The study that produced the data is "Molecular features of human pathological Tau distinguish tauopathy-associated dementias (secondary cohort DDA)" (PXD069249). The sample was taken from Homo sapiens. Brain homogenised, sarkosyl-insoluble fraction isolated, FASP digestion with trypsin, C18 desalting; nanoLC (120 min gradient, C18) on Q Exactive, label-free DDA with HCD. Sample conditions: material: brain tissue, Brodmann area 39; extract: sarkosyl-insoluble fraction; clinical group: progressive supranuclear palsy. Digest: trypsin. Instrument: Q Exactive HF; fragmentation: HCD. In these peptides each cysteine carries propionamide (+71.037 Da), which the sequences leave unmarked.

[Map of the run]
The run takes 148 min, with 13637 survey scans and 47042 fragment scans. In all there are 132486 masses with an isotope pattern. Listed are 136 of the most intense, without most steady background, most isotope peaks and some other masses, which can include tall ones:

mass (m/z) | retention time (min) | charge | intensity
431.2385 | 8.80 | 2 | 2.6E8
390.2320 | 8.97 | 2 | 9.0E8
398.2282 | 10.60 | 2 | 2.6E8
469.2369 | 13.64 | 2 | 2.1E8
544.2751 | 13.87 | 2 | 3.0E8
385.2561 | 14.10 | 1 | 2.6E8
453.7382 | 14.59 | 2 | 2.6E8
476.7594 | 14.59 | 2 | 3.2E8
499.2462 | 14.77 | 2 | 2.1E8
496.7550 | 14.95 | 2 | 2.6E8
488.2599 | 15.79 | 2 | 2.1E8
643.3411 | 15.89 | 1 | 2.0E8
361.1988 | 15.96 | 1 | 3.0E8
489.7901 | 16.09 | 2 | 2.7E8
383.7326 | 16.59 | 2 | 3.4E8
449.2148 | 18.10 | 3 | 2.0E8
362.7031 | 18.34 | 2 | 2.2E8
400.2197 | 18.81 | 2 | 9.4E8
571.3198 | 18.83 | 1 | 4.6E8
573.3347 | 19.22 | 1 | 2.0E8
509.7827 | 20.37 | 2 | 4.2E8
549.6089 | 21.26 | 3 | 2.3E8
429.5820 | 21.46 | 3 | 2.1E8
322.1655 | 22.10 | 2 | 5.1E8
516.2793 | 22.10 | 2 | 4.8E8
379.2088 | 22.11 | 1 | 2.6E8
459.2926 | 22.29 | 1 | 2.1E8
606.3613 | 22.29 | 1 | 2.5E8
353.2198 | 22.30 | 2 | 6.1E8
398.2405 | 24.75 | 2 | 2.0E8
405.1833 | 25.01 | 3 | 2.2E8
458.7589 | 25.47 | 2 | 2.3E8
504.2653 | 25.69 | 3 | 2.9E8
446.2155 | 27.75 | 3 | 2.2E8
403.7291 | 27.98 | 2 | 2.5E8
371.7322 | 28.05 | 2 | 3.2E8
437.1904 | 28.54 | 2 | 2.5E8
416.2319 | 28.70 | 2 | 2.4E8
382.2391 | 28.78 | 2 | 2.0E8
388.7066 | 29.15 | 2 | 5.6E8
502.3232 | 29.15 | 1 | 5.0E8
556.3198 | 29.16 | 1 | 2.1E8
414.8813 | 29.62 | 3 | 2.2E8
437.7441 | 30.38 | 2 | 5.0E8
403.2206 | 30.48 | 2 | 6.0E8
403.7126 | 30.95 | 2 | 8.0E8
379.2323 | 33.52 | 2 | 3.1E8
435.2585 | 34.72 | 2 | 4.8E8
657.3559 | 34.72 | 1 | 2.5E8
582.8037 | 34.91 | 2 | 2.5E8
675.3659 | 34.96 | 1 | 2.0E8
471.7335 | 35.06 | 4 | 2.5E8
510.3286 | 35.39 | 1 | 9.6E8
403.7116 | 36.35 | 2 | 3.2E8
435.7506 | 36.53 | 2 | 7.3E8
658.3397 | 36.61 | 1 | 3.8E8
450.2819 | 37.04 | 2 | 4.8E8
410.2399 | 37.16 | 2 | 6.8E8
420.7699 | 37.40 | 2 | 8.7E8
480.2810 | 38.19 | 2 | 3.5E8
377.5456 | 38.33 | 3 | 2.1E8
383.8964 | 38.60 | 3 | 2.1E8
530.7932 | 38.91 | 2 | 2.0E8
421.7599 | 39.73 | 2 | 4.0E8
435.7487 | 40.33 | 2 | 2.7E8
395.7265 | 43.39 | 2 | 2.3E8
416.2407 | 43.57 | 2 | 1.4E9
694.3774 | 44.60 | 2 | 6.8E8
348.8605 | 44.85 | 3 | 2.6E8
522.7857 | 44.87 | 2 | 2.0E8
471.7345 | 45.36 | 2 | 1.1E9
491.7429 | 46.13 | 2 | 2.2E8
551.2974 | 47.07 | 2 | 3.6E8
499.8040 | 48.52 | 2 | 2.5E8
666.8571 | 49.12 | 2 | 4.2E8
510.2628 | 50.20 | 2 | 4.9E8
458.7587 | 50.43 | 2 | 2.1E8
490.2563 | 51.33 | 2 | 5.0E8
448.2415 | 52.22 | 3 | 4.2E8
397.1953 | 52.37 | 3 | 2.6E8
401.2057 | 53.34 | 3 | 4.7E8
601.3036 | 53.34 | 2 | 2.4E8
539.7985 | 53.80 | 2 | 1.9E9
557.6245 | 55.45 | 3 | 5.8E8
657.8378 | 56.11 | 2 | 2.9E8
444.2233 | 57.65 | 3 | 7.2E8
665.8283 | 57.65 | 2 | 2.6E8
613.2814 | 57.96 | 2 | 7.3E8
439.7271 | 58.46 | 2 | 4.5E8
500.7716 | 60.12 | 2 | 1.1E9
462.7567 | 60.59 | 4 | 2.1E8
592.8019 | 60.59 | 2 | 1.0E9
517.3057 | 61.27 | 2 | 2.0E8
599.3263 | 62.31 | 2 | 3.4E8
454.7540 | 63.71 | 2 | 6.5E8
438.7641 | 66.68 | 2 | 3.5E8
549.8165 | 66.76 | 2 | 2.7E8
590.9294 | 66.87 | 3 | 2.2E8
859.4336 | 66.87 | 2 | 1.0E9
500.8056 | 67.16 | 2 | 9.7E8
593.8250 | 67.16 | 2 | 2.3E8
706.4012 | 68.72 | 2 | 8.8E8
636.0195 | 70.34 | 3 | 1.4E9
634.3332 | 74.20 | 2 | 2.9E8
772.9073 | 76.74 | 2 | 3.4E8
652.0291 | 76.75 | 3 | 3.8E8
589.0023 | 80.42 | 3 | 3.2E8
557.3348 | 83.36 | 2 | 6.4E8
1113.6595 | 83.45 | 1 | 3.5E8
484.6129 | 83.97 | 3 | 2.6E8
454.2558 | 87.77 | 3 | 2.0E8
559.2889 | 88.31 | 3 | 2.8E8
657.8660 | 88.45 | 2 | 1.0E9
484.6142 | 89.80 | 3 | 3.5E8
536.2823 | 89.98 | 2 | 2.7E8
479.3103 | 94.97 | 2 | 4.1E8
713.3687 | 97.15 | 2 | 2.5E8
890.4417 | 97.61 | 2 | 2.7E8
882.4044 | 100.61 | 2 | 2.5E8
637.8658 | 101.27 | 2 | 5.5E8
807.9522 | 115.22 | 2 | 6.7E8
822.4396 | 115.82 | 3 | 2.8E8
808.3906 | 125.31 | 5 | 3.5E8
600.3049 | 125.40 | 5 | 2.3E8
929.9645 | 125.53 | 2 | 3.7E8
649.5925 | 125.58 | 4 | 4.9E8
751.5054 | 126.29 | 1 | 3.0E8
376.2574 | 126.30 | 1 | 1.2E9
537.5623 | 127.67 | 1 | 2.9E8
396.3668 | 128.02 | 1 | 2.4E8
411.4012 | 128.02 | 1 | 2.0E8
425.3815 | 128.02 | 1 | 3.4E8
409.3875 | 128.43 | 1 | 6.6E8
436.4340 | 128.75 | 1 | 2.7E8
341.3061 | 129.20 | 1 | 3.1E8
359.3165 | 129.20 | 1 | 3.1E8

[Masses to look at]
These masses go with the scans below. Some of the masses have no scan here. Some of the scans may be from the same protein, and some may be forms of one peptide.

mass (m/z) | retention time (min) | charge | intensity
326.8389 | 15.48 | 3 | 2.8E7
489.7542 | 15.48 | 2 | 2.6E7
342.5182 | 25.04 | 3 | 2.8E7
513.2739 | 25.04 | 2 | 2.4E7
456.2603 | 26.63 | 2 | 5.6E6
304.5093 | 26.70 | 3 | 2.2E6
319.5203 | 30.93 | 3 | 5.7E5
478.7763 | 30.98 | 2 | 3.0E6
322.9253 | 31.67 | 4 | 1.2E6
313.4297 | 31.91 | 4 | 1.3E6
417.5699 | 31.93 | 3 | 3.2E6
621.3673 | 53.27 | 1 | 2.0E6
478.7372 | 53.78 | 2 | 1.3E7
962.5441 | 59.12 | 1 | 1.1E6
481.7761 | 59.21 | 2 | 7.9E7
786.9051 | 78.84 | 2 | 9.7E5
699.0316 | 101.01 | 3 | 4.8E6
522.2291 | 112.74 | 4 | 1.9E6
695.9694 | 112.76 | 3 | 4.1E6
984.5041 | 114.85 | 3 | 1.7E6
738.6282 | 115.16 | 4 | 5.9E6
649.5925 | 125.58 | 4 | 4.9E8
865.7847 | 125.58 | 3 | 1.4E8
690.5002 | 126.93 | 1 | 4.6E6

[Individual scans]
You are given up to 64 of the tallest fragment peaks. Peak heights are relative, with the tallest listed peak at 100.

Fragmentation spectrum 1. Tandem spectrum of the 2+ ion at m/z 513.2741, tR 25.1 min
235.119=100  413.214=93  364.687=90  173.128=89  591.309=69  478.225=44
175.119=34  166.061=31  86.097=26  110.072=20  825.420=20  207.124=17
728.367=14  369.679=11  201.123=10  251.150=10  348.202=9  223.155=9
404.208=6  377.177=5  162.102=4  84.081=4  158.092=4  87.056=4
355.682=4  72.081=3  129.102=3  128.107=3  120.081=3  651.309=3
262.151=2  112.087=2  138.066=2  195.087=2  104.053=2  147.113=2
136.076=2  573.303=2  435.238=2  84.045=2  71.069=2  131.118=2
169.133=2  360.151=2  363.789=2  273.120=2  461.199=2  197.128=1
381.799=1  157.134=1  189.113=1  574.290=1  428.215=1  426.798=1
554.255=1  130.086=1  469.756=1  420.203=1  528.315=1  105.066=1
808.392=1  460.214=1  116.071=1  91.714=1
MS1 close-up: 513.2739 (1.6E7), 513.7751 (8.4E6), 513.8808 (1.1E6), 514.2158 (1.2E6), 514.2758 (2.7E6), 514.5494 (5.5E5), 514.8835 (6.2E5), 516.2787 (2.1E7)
Putative IDs:
1. SIPHITSDR, probability 0.99
Interpreted peaks:
86.097  imm L/I
110.072  imm H
112.087  imm R-NH3
158.092  y1-NH3
173.128  a2
175.119  y1
201.123  b2
207.124  PH-CO internal
223.155  HI-CO internal
235.119  PH internal
251.150  HI internal
273.120  y2-NH3
348.202  IPH internal
355.682  y6-H2O 2+
360.151  y3-NH3
364.687  y6 2+
377.177  y3
404.208  y7-H2O 2+
413.214  y7 2+
435.238  b4
460.214  y4-H2O
461.199  y4-NH3
469.756  y8 2+
478.225  y4
573.303  y5-H2O
591.309  y5
651.309  PHITSD internal
728.367  y6
808.392  y7-NH3
825.420  y7

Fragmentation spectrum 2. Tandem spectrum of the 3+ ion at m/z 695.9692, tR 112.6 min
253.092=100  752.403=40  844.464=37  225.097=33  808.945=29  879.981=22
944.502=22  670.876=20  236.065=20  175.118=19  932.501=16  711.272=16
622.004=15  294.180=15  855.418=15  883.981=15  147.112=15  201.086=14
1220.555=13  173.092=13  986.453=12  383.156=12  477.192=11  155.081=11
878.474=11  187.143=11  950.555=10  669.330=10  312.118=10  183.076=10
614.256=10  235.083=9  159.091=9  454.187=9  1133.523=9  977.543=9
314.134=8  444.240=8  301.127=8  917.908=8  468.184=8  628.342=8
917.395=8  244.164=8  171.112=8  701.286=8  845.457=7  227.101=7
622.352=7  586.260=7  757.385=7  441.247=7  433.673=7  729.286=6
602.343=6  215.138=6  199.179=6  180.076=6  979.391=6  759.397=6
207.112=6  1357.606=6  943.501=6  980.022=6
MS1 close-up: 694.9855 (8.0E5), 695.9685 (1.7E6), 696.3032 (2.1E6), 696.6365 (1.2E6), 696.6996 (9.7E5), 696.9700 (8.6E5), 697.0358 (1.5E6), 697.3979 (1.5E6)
Putative IDs:
1. DHPESYHSFMWNNFFK, probability 0.99
Interpreted peaks:
147.112  y1
159.091  imm W
225.097  a2
235.083  b2-H2O
253.092  b2
294.180  y2
314.134  PES internal
433.673  b7 2+
441.247  y3
468.184  b8-H2O 2+
477.192  b8 2+
614.256  PESYH internal
669.330  y5
701.286  a6
711.272  b6-H2O
729.286  b6
855.418  y6
917.395  y14 2+
986.453  y7
1133.523  y8
1220.555  y9
1357.606  y10

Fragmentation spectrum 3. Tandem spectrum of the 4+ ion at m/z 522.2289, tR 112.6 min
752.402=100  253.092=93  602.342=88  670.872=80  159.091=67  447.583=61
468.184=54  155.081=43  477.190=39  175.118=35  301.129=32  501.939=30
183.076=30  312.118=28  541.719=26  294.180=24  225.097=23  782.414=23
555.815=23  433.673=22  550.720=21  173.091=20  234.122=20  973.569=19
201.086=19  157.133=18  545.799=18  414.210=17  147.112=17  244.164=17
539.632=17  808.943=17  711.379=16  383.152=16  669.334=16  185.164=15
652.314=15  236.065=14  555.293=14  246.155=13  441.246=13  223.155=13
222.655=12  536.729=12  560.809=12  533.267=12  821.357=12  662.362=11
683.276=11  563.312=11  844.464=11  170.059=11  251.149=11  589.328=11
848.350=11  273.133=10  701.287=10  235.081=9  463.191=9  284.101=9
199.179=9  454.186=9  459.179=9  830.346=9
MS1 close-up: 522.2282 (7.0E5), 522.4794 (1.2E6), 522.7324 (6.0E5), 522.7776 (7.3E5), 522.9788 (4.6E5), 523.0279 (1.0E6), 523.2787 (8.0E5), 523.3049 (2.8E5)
Same neutral mass as scan 2, at another charge and at about the same time. The peaks in common include scan 2's b2, b7 2+, b8 2+, y1, y2, y3 and y5.
Putative IDs:
1. DHPESYHSFMWNNFFK, probability 0.99
Interpreted peaks:
147.112  y1
159.091  imm W
225.097  a2
235.081  b2-H2O
253.092  b2
294.180  y2
433.673  b7 2+
441.246  y3
468.184  b8-H2O 2+
477.190  b8 2+
541.719  b9-H2O 2+
550.720  b9 2+
555.293  y4
652.314  y5-NH3
669.334  y5
701.287  PESYHS internal

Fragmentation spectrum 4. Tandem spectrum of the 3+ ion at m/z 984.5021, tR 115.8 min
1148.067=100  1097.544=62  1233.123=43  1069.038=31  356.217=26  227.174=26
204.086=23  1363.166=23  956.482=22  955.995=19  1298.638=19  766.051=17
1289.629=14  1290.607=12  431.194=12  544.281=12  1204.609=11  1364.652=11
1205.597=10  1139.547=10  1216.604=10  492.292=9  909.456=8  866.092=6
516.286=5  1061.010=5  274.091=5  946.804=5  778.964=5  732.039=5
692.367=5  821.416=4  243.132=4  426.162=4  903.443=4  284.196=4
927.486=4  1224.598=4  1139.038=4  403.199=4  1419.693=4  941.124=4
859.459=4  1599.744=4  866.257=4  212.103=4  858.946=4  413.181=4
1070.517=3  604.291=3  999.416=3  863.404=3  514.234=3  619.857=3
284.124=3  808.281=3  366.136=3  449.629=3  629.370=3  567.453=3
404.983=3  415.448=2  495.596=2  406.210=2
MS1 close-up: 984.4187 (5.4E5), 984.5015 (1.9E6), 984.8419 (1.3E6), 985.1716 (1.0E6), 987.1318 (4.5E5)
Putative IDs:
1. ILEMGITGPEGHALSRPEELEAEAVFR, probability 0.99
Interpreted peaks:
227.174  b2
243.132  LE internal
284.124  GPE internal
356.217  b3
403.199  MGIT internal
431.194  LEMG internal
492.292  y4
516.286  a5
544.281  b5
692.367  y6
821.416  y7
858.946  y15 2+
866.092  y24 3+
927.486  y16 2+
946.804  y26 3+
955.995  y17 2+
1069.038  y19 2+
1097.544  y20 2+
1139.547  y21-NH3 2+
1148.067  y21 2+
1204.609  y22 2+
1224.598  y23-NH3 2+
1233.123  y23 2+
1289.629  y11
1298.638  y24 2+
1363.166  y25 2+
1419.693  y26 2+

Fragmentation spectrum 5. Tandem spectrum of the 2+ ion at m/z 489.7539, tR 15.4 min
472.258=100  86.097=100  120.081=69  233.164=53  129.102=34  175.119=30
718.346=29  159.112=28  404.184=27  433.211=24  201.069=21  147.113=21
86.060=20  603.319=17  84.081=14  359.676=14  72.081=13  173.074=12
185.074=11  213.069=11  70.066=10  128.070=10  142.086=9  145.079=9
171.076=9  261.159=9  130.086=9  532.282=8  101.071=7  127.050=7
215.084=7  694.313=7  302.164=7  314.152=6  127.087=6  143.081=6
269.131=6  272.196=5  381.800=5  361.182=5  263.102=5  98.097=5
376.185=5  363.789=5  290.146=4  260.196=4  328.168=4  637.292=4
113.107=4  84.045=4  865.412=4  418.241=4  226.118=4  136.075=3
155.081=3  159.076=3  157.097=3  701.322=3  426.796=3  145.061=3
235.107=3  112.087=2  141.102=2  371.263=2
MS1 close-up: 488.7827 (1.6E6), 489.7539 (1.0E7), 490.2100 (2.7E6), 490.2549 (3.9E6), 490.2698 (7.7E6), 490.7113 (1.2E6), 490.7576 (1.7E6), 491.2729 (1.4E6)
Putative IDs:
1. LFDANKDR, probability 0.99
Interpreted peaks:
84.081  imm K-NH3
86.097  imm L/I
112.087  imm R-NH3
120.081  imm F
175.119  y1
233.164  a2
235.107  FD-CO internal
261.159  b2
263.102  FD internal
290.146  y2
302.164  y5 2+
359.676  y6 2+
376.185  b3
418.241  y3
433.211  y7 2+
532.282  y4
603.319  y5
701.322  y6-NH3
718.346  y6
865.412  y7

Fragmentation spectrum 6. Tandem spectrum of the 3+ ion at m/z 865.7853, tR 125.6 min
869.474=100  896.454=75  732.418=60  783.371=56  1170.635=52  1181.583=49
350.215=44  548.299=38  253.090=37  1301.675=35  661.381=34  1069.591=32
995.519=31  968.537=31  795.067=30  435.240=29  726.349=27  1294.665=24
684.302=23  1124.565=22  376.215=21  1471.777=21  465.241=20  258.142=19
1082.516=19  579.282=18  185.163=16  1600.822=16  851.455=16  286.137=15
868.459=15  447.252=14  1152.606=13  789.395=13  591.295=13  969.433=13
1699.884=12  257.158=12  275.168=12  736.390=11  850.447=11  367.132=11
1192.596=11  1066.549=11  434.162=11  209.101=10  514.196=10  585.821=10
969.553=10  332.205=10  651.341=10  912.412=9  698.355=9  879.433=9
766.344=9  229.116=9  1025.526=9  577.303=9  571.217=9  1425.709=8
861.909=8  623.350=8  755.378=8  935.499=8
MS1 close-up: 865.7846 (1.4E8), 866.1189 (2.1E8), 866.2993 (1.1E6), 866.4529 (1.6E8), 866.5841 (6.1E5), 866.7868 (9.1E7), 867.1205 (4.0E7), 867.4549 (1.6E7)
Putative IDs:
1. VIHDNFGIVEGLMTTVHAITATQK, probability 0.90
Interpreted peaks:
185.163  a2
209.101  HA internal
229.116  VE internal
253.090  HD internal
257.158  y2-H2O
258.142  y2-NH3
275.168  y2
286.137  VEG internal
332.205  b3-H2O
350.215  b3
367.132  HDN internal
376.215  y3
434.162  DNFG internal
435.240  y8 2+
447.252  y4
465.241  b4
514.196  HDNF internal
548.299  y5
577.303  y11-NH3 2+
579.282  b5
585.821  y11 2+
591.295  b11 2+
651.341  y12 2+
661.381  y6
698.355  a6
726.349  b6
732.418  y7
736.390  y14 2+
755.378  a7
766.344  b7-NH3
783.371  b7
795.067  y22 3+
850.447  y16 2+
868.459  a8
869.474  y8
879.433  b8-NH3
896.454  b8
935.499  y18 2+
968.537  y9
995.519  b9
1069.591  y10
1124.565  b10
1170.635  y11
1181.583  b11
1294.665  b12
1301.675  y12
1425.709  b13
1471.777  y14
1600.822  y15
1699.884  y16

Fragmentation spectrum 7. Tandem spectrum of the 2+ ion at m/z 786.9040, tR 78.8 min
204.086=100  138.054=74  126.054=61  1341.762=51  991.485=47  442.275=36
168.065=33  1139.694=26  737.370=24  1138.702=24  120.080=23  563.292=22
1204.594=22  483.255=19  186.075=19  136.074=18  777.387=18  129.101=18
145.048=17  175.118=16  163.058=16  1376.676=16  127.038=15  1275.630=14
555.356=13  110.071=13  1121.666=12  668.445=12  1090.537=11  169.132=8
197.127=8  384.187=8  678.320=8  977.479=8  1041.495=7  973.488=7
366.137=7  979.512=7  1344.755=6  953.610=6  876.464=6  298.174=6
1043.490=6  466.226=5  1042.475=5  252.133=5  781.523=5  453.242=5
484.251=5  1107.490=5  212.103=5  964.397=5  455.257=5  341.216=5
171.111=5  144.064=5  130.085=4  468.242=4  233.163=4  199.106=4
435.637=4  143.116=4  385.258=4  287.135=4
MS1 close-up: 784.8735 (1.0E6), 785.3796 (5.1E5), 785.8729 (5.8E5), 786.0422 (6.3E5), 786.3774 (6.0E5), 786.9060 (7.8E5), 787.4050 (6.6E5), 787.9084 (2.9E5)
Putative IDs:
1. VPTANVS(+27.99)VVDLTCR, probability 0.90
Interpreted peaks:
169.132  a2
175.118  y1
197.127  b2
287.135  TAN internal
298.174  b3
384.187  PTAN internal
455.257  a5
466.226  b5-NH3
483.255  b5
563.292  y4
678.320  y5
737.370  y13 2+
777.387  y6
876.464  y7
991.485  y8
1090.537  y9
1204.594  y10
1275.630  y11
1376.676  y12

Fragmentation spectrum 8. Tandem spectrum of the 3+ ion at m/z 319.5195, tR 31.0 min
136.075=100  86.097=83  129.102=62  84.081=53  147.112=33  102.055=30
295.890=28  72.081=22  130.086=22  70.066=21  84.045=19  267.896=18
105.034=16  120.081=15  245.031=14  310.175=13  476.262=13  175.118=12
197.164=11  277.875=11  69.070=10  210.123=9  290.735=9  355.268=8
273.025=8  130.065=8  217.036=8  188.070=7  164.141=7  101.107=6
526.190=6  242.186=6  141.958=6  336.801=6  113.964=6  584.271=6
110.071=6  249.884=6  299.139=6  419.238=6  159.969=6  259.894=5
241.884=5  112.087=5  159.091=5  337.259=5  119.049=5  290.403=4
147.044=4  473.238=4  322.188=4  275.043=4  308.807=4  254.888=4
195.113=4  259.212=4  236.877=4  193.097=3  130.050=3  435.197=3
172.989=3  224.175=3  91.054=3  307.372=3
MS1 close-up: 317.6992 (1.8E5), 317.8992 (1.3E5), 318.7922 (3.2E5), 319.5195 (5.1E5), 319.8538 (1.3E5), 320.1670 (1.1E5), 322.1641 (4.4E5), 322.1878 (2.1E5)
Putative IDs:
1. KLIEYYK, probability 0.98
Interpreted peaks:
84.045  imm E-H2O
84.081  imm K-NH3
86.097  imm L/I
101.107  a1
102.055  imm E
129.102  y1-H2O
130.086  y1-NH3
136.075  imm Y
147.112  y1
224.175  b2-H2O
242.186  b2
310.175  y2
337.259  b3-H2O
355.268  b3
473.238  y3
584.271  y4-H2O

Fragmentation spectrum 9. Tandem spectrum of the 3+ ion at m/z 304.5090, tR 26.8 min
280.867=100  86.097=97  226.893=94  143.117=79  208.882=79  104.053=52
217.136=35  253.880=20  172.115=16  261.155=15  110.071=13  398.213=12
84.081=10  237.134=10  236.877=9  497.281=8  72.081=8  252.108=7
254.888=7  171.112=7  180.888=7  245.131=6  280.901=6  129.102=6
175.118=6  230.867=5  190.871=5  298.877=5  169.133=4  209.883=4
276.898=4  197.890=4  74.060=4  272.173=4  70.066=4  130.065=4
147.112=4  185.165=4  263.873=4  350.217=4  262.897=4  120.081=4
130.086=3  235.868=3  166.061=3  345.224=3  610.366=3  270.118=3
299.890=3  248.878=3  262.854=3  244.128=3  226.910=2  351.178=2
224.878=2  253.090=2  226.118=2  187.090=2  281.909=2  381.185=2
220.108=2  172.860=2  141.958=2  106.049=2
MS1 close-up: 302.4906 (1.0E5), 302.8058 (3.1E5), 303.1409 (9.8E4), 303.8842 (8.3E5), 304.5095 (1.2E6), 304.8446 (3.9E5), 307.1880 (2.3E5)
Putative IDs:
1. GLMLVHNK, probability 0.99
Interpreted peaks:
72.081  imm V
74.060  y1 2+
84.081  imm K-NH3
86.097  imm L/I
104.053  imm M
110.071  imm H
129.102  y1-H2O
130.086  y1-NH3
143.117  a2
147.112  y1
171.112  b2
244.128  y2-NH3
261.155  y2
350.217  LVH internal
351.178  VHN internal
381.185  y3-NH3
398.213  y3
497.281  y4
610.366  y5

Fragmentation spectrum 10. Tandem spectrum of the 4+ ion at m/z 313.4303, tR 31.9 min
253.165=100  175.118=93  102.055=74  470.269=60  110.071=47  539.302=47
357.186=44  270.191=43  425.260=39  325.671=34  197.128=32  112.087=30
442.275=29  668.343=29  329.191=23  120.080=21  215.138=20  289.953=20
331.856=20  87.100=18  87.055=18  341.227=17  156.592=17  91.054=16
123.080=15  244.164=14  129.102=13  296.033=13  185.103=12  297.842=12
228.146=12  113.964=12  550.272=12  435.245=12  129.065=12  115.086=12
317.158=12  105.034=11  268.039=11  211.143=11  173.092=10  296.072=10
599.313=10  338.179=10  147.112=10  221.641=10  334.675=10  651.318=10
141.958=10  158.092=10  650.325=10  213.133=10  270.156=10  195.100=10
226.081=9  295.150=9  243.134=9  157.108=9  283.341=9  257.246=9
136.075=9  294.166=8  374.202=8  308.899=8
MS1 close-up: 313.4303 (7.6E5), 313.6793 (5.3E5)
Putative IDs:
1. LRAEIENLHR, probability 0.99
Interpreted peaks:
87.055  imm N
102.055  imm E
110.071  imm H
112.087  imm R-NH3
156.592  y2 2+
157.108  y1-H2O
158.092  y1-NH3
175.118  y1
213.133  y3 2+
215.138  EI-CO internal
228.146  RA internal
243.134  EI internal
253.165  b2-NH3
270.156  y4 2+
270.191  b2
294.166  y2-H2O
295.150  y2-NH3
325.671  y5-H2O 2+
334.675  y5 2+
341.227  b3
357.186  RAE internal
425.260  y3
442.275  a4
470.269  b4
539.302  y4
651.318  y5-NH3
668.343  y5

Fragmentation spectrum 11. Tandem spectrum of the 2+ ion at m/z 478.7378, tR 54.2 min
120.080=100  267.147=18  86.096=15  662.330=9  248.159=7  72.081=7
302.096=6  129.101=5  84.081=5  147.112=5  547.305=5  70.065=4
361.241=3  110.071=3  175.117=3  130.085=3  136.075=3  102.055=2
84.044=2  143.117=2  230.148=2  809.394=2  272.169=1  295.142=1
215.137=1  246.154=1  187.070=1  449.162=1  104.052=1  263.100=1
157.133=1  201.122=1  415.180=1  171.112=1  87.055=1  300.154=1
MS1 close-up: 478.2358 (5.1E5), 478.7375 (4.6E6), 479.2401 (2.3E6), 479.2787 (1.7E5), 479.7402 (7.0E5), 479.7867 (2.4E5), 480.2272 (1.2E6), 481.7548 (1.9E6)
Putative IDs:
1. FFDGELTK, probability 0.99
Interpreted peaks:
84.044  imm E-H2O
84.081  imm K-NH3
86.096  imm L/I
102.055  imm E
120.080  imm F
129.101  y1-H2O
130.085  y1-NH3
147.112  y1
187.070  GE internal
215.137  LT internal
230.148  y2-H2O
248.159  y2
263.100  FD internal
267.147  a2
295.142  b2
300.154  GEL internal
302.096  DGE internal
361.241  y3
415.180  DGEL internal
449.162  FDGE internal
547.305  y5
662.330  y6
809.394  y7

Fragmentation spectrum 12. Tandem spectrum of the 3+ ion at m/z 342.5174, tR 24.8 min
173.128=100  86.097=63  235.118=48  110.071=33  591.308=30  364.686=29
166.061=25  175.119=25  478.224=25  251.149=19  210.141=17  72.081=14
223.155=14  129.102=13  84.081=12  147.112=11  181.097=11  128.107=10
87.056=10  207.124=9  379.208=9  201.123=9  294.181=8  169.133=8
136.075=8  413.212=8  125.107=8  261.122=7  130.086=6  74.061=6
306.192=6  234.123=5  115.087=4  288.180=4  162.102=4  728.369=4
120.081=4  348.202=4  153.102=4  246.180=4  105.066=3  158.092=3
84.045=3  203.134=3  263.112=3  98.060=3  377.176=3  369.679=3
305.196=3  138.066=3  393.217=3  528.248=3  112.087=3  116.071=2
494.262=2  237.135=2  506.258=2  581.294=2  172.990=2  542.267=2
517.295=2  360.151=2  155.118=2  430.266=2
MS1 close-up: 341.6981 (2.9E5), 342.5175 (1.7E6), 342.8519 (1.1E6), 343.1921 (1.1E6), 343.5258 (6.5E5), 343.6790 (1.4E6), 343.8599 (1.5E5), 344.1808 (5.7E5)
The same neutral mass as scan 1, in a different charge state and at about the same time. Shared peaks include scan 1's b2, y1, y3, y4, y5, y6, y6 2+ and y7 2+.
Putative IDs:
1. SIPHITSDR, probability 0.99
Interpreted peaks:
74.061  imm T
86.097  imm L/I
110.071  imm H
112.087  imm R-NH3
158.092  y1-NH3
173.128  a2
175.119  y1
201.123  b2
207.124  PH-CO internal
235.118  PH internal
360.151  y3-NH3
364.686  y6 2+
377.176  y3
413.212  y7 2+
478.224  y4
591.308  y5
728.369  y6
Another precursor seems to contribute: IHPVSTM(+15.99)VK (3+, m/z 343.19): y1 147.112, y2 246.180, b2 251.149, b3 348.202, y3 393.217, y4 494.262, y5 581.294

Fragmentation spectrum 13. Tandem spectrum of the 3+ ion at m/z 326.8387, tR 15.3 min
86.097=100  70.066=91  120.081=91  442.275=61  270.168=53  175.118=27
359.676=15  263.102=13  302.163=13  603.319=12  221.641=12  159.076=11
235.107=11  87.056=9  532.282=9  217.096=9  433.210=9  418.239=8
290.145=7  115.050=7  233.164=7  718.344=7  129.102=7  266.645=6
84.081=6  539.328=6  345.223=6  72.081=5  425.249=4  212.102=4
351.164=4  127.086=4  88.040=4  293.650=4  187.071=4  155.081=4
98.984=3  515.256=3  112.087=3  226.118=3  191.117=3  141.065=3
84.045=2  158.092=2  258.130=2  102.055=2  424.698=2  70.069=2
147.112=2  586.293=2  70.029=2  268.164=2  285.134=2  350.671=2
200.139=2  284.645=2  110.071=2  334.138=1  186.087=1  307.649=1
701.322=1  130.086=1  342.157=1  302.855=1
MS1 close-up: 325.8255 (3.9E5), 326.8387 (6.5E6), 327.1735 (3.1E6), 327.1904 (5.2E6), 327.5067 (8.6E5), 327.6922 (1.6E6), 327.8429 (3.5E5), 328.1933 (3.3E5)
Same neutral mass as scan 5, in a different charge state and at about the same time. The peaks in common include that scan's y2, y3, y4, y5, y5 2+, y6, y6 2+ and y7 2+.
Putative IDs:
1. LFDANKDR, probability 0.99
Interpreted peaks:
84.081  imm K-NH3
86.097  imm L/I
87.056  imm N
88.040  imm D
112.087  imm R-NH3
120.081  imm F
158.092  y1-NH3
159.076  DA-CO internal
175.118  y1
186.087  AN internal
187.071  DA internal
233.164  a2
235.107  FD-CO internal
258.130  y4-NH3 2+
263.102  FD internal
266.645  y4 2+
290.145  y2
293.650  y5-NH3 2+
302.163  y5 2+
334.138  FDA internal
350.671  y6-H2O 2+
351.164  y6-NH3 2+
359.676  y6 2+
418.239  y3
424.698  y7-NH3 2+
433.210  y7 2+
515.256  y4-NH3
532.282  y4
586.293  y5-NH3
603.319  y5
701.322  y6-NH3
718.344  y6

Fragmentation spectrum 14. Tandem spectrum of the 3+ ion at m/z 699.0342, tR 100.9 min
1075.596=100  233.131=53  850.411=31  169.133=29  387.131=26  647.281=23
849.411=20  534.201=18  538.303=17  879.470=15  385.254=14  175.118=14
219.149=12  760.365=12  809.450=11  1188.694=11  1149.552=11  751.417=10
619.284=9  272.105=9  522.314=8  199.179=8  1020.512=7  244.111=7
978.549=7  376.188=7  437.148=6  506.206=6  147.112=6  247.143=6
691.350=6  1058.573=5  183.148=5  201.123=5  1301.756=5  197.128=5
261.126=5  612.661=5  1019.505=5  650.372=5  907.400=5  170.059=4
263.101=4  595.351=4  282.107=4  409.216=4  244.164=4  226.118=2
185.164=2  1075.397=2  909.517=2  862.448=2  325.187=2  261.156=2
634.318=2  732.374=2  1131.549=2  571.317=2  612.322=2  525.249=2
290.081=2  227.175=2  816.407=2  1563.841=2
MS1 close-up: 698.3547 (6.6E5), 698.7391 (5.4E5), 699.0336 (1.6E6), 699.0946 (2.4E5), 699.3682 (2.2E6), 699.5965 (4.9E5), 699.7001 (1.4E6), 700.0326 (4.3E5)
Putative IDs:
1. M(+15.99)IPCDFLIPVQTQHPIR, probability 0.99
Interpreted peaks:
175.118  y1
197.128  b2-CH4SO
199.179  LI-CO internal
227.175  LI internal
233.131  a2
244.111  PC-CO internal
261.126  b2
261.156  FL internal
263.101  DF internal
272.105  PC internal
290.081  CD internal
325.187  PVQ internal
385.254  y3
387.131  PCD internal
437.148  CDF internal
522.314  y4
534.201  PCDF internal
538.303  y9 2+
612.322  y15 3+
647.281  PCDFL internal
650.372  y5
691.350  PVQTQH internal
751.417  y6
760.365  PCDFLI internal
862.448  y7-NH3
879.470  y7
907.400  b7
978.549  y8
1058.573  y9-NH3
1075.596  y9
1188.694  y10
1301.756  y11
1563.841  y13

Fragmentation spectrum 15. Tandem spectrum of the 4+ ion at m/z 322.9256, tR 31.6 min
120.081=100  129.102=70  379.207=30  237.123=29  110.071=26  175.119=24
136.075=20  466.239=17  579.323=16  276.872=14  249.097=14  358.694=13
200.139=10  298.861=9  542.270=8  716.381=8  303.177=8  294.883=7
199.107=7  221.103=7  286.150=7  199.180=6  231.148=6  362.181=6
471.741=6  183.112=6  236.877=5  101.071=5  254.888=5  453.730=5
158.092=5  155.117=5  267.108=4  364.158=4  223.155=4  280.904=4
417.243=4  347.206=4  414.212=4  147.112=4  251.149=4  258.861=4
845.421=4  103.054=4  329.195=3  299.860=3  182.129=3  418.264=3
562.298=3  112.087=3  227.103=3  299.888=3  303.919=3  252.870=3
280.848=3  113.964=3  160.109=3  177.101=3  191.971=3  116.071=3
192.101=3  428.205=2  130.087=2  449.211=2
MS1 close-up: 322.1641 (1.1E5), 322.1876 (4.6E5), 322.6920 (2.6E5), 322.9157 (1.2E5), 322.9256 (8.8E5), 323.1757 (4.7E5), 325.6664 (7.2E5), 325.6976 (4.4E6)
Putative IDs:
1. KAFPEHLYQR, probability 0.99
Interpreted peaks:
101.071  imm Q
110.071  imm H
112.087  imm R-NH3
120.081  imm F
136.075  imm Y
158.092  y1-NH3
175.119  y1
182.129  b2-H2O
183.112  b2-NH3
199.107  PE-CO internal
200.139  b2
223.155  HL-CO internal
227.103  PE internal
249.097  EH-H2O internal
251.149  HL internal
267.108  EH internal
286.150  y2-NH3
303.177  y2
329.195  b3-H2O
347.206  b3
358.694  y5 2+
364.158  PEH internal
414.212  y6-H2O 2+
449.211  y3-NH3
466.239  y3
471.741  y7 2+
542.270  HLYQ internal
562.298  y4-NH3
579.323  y4
716.381  y5
845.421  y6

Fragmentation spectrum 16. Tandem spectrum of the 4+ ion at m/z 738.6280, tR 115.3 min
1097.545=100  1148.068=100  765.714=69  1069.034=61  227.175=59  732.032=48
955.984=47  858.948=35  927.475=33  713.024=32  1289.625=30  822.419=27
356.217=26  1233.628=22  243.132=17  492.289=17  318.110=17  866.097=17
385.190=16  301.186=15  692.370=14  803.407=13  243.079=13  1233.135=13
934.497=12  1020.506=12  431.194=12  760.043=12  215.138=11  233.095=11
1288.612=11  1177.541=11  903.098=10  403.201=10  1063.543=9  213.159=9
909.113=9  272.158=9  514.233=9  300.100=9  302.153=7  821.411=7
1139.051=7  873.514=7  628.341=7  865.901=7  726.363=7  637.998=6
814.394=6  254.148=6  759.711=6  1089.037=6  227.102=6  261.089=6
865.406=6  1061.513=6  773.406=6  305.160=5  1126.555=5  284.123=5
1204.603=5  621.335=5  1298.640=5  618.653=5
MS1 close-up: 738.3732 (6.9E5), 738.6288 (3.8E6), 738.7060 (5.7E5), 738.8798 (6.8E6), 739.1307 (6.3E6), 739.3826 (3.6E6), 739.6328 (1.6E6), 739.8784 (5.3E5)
Same neutral mass as scan 4, in a different charge state. Recurring here: scan 4's y16 2+, y17 2+, y19 2+, y20 2+, y21 2+, y22 2+, y24 2+ and y24 3+.
Putative IDs:
1. ILEMGITGPEGHALSRPEELEAEAVFR, probability 0.99
Interpreted peaks:
215.138  IT internal
227.102  PE internal
227.175  b2
233.095  EM-CO internal
243.079  EM-H2O internal
243.132  LE internal
254.148  GIT-H2O internal
261.089  EM internal
272.158  GIT internal
284.123  GPE internal
300.100  EMG-H2O internal
302.153  MGI internal
305.160  y2-NH3
318.110  EMG internal
356.217  b3
403.201  MGIT internal
431.194  LEMG internal
492.289  y4
618.653  y16 3+
621.335  y5
692.370  y6
713.024  y19 3+
732.032  y20 3+
765.714  y21 3+
803.407  y22 3+
821.411  y7
822.419  y23 3+
858.948  y15 2+
866.097  y24 3+
909.113  y25 3+
927.475  y16 2+
934.497  y8
955.984  y17 2+
1020.506  y18 2+
1063.543  y9
1069.034  y19 2+
1089.037  y20-NH3 2+
1097.545  y20 2+
1148.068  y21 2+
1204.603  y22 2+
1289.625  y11
1298.640  y24 2+

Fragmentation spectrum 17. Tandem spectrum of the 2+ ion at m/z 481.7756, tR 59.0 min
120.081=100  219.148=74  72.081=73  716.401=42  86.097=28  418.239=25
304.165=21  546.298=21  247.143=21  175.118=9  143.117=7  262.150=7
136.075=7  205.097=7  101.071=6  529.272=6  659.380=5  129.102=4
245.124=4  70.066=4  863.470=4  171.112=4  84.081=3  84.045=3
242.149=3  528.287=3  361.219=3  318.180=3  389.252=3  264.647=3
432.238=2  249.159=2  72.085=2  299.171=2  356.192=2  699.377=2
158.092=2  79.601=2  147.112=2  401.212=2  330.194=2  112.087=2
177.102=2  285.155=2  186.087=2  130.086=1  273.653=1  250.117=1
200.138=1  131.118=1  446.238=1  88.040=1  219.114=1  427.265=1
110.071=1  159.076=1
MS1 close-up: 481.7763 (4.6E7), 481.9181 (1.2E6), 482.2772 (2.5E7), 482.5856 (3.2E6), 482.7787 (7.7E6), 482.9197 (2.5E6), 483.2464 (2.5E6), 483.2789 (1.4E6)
Putative IDs:
1. VFGLQGVSR, probability 0.99
Interpreted peaks:
72.081  imm V
84.045  imm Q-NH3
86.097  imm L/I
101.071  imm Q
112.087  imm R-NH3
120.081  imm F
143.117  GL-CO internal
158.092  y1-NH3
171.112  GL internal
175.118  y1
177.102  FG-CO internal
186.087  QG internal
205.097  FG internal
219.148  a2
242.149  LQ internal
245.124  y2-NH3
247.143  b2
262.150  y2
264.647  y5-H2O 2+
273.653  y5 2+
285.155  QGV internal
299.171  GLQ internal
304.165  b3
318.180  FGL internal
330.194  y6 2+
356.192  GLQG internal
361.219  y3
401.212  y4-NH3
418.239  y4
432.238  y8 2+
446.238  FGLQ internal
529.272  y5-NH3
546.298  y5
659.380  y6
699.377  y7-NH3
716.401  y7
863.470  y8

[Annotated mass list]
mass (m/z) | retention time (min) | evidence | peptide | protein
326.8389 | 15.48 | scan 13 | LFDANKDR | GPI
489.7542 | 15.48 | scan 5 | LFDANKDR | GPI
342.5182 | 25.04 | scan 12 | SIPHITSDR | CRMP1
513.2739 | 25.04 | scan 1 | SIPHITSDR | CRMP1
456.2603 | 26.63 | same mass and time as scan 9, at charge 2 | GLMLVHNK | GNPDA1
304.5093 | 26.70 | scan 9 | GLMLVHNK | GNPDA1
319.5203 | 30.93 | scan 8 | KLIEYYK | GNPDA1
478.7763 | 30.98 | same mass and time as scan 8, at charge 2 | KLIEYYK | GNPDA1
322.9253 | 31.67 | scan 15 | KAFPEHLYQR | CRMP1
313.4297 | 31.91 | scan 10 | LRAEIENLHR | MOG
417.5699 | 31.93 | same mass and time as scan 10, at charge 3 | LRAEIENLHR | MOG
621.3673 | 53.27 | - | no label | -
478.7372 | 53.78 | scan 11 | FFDGELTK | GNPDA1
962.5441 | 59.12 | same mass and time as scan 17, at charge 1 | VFGLQGVSR | CRMP1
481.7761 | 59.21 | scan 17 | VFGLQGVSR | CRMP1
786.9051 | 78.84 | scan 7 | VPTANVS(+27.99)VVDLTCR | GAPDH
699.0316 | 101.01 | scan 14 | M(+15.99)IPCDFLIPVQTQHPIR | GPI
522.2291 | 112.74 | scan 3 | DHPESYHSFMWNNFFK | GNPDA1
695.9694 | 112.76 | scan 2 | DHPESYHSFMWNNFFK | GNPDA1
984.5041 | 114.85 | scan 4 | ILEMGITGPEGHALSRPEELEAEAVFR | CRMP1
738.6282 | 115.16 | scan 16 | ILEMGITGPEGHALSRPEELEAEAVFR | CRMP1
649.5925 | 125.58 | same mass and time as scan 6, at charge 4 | VIHDNFGIVEGLMTTVHAITATQK | GAPDH
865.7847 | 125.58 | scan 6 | VIHDNFGIVEGLMTTVHAITATQK | GAPDH
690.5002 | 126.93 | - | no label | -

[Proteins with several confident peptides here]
- Scans 1, 4, 12, 15, 16 and 17: 4 peptides of Dihydropyrimidinase-related protein 1 (CRMP1, Q14194). These scans cover residues 8-16, 212-238, 472-481 and 488-496 of its 572 residues.
- Scans 2, 3, 8, 9 and 11: 4 peptides of Glucosamine-6-phosphate deaminase 1 (GNPDA1, P46926). These scans cover residues 51-57, 80-95, 173-180 and 257-264 of its 289 residues.
- Scans 5, 13 and 14: 2 peptides of Glucose-6-phosphate isomerase (GPI, P06744). These scans cover residues 29-36 and 401-417 of its 558 residues.
- Scans 6 and 7: 2 peptides of Glyceraldehyde-3-phosphate dehydrogenase (GAPDH, P04406). These scans cover residues 163-186 and 235-248 of its 335 residues.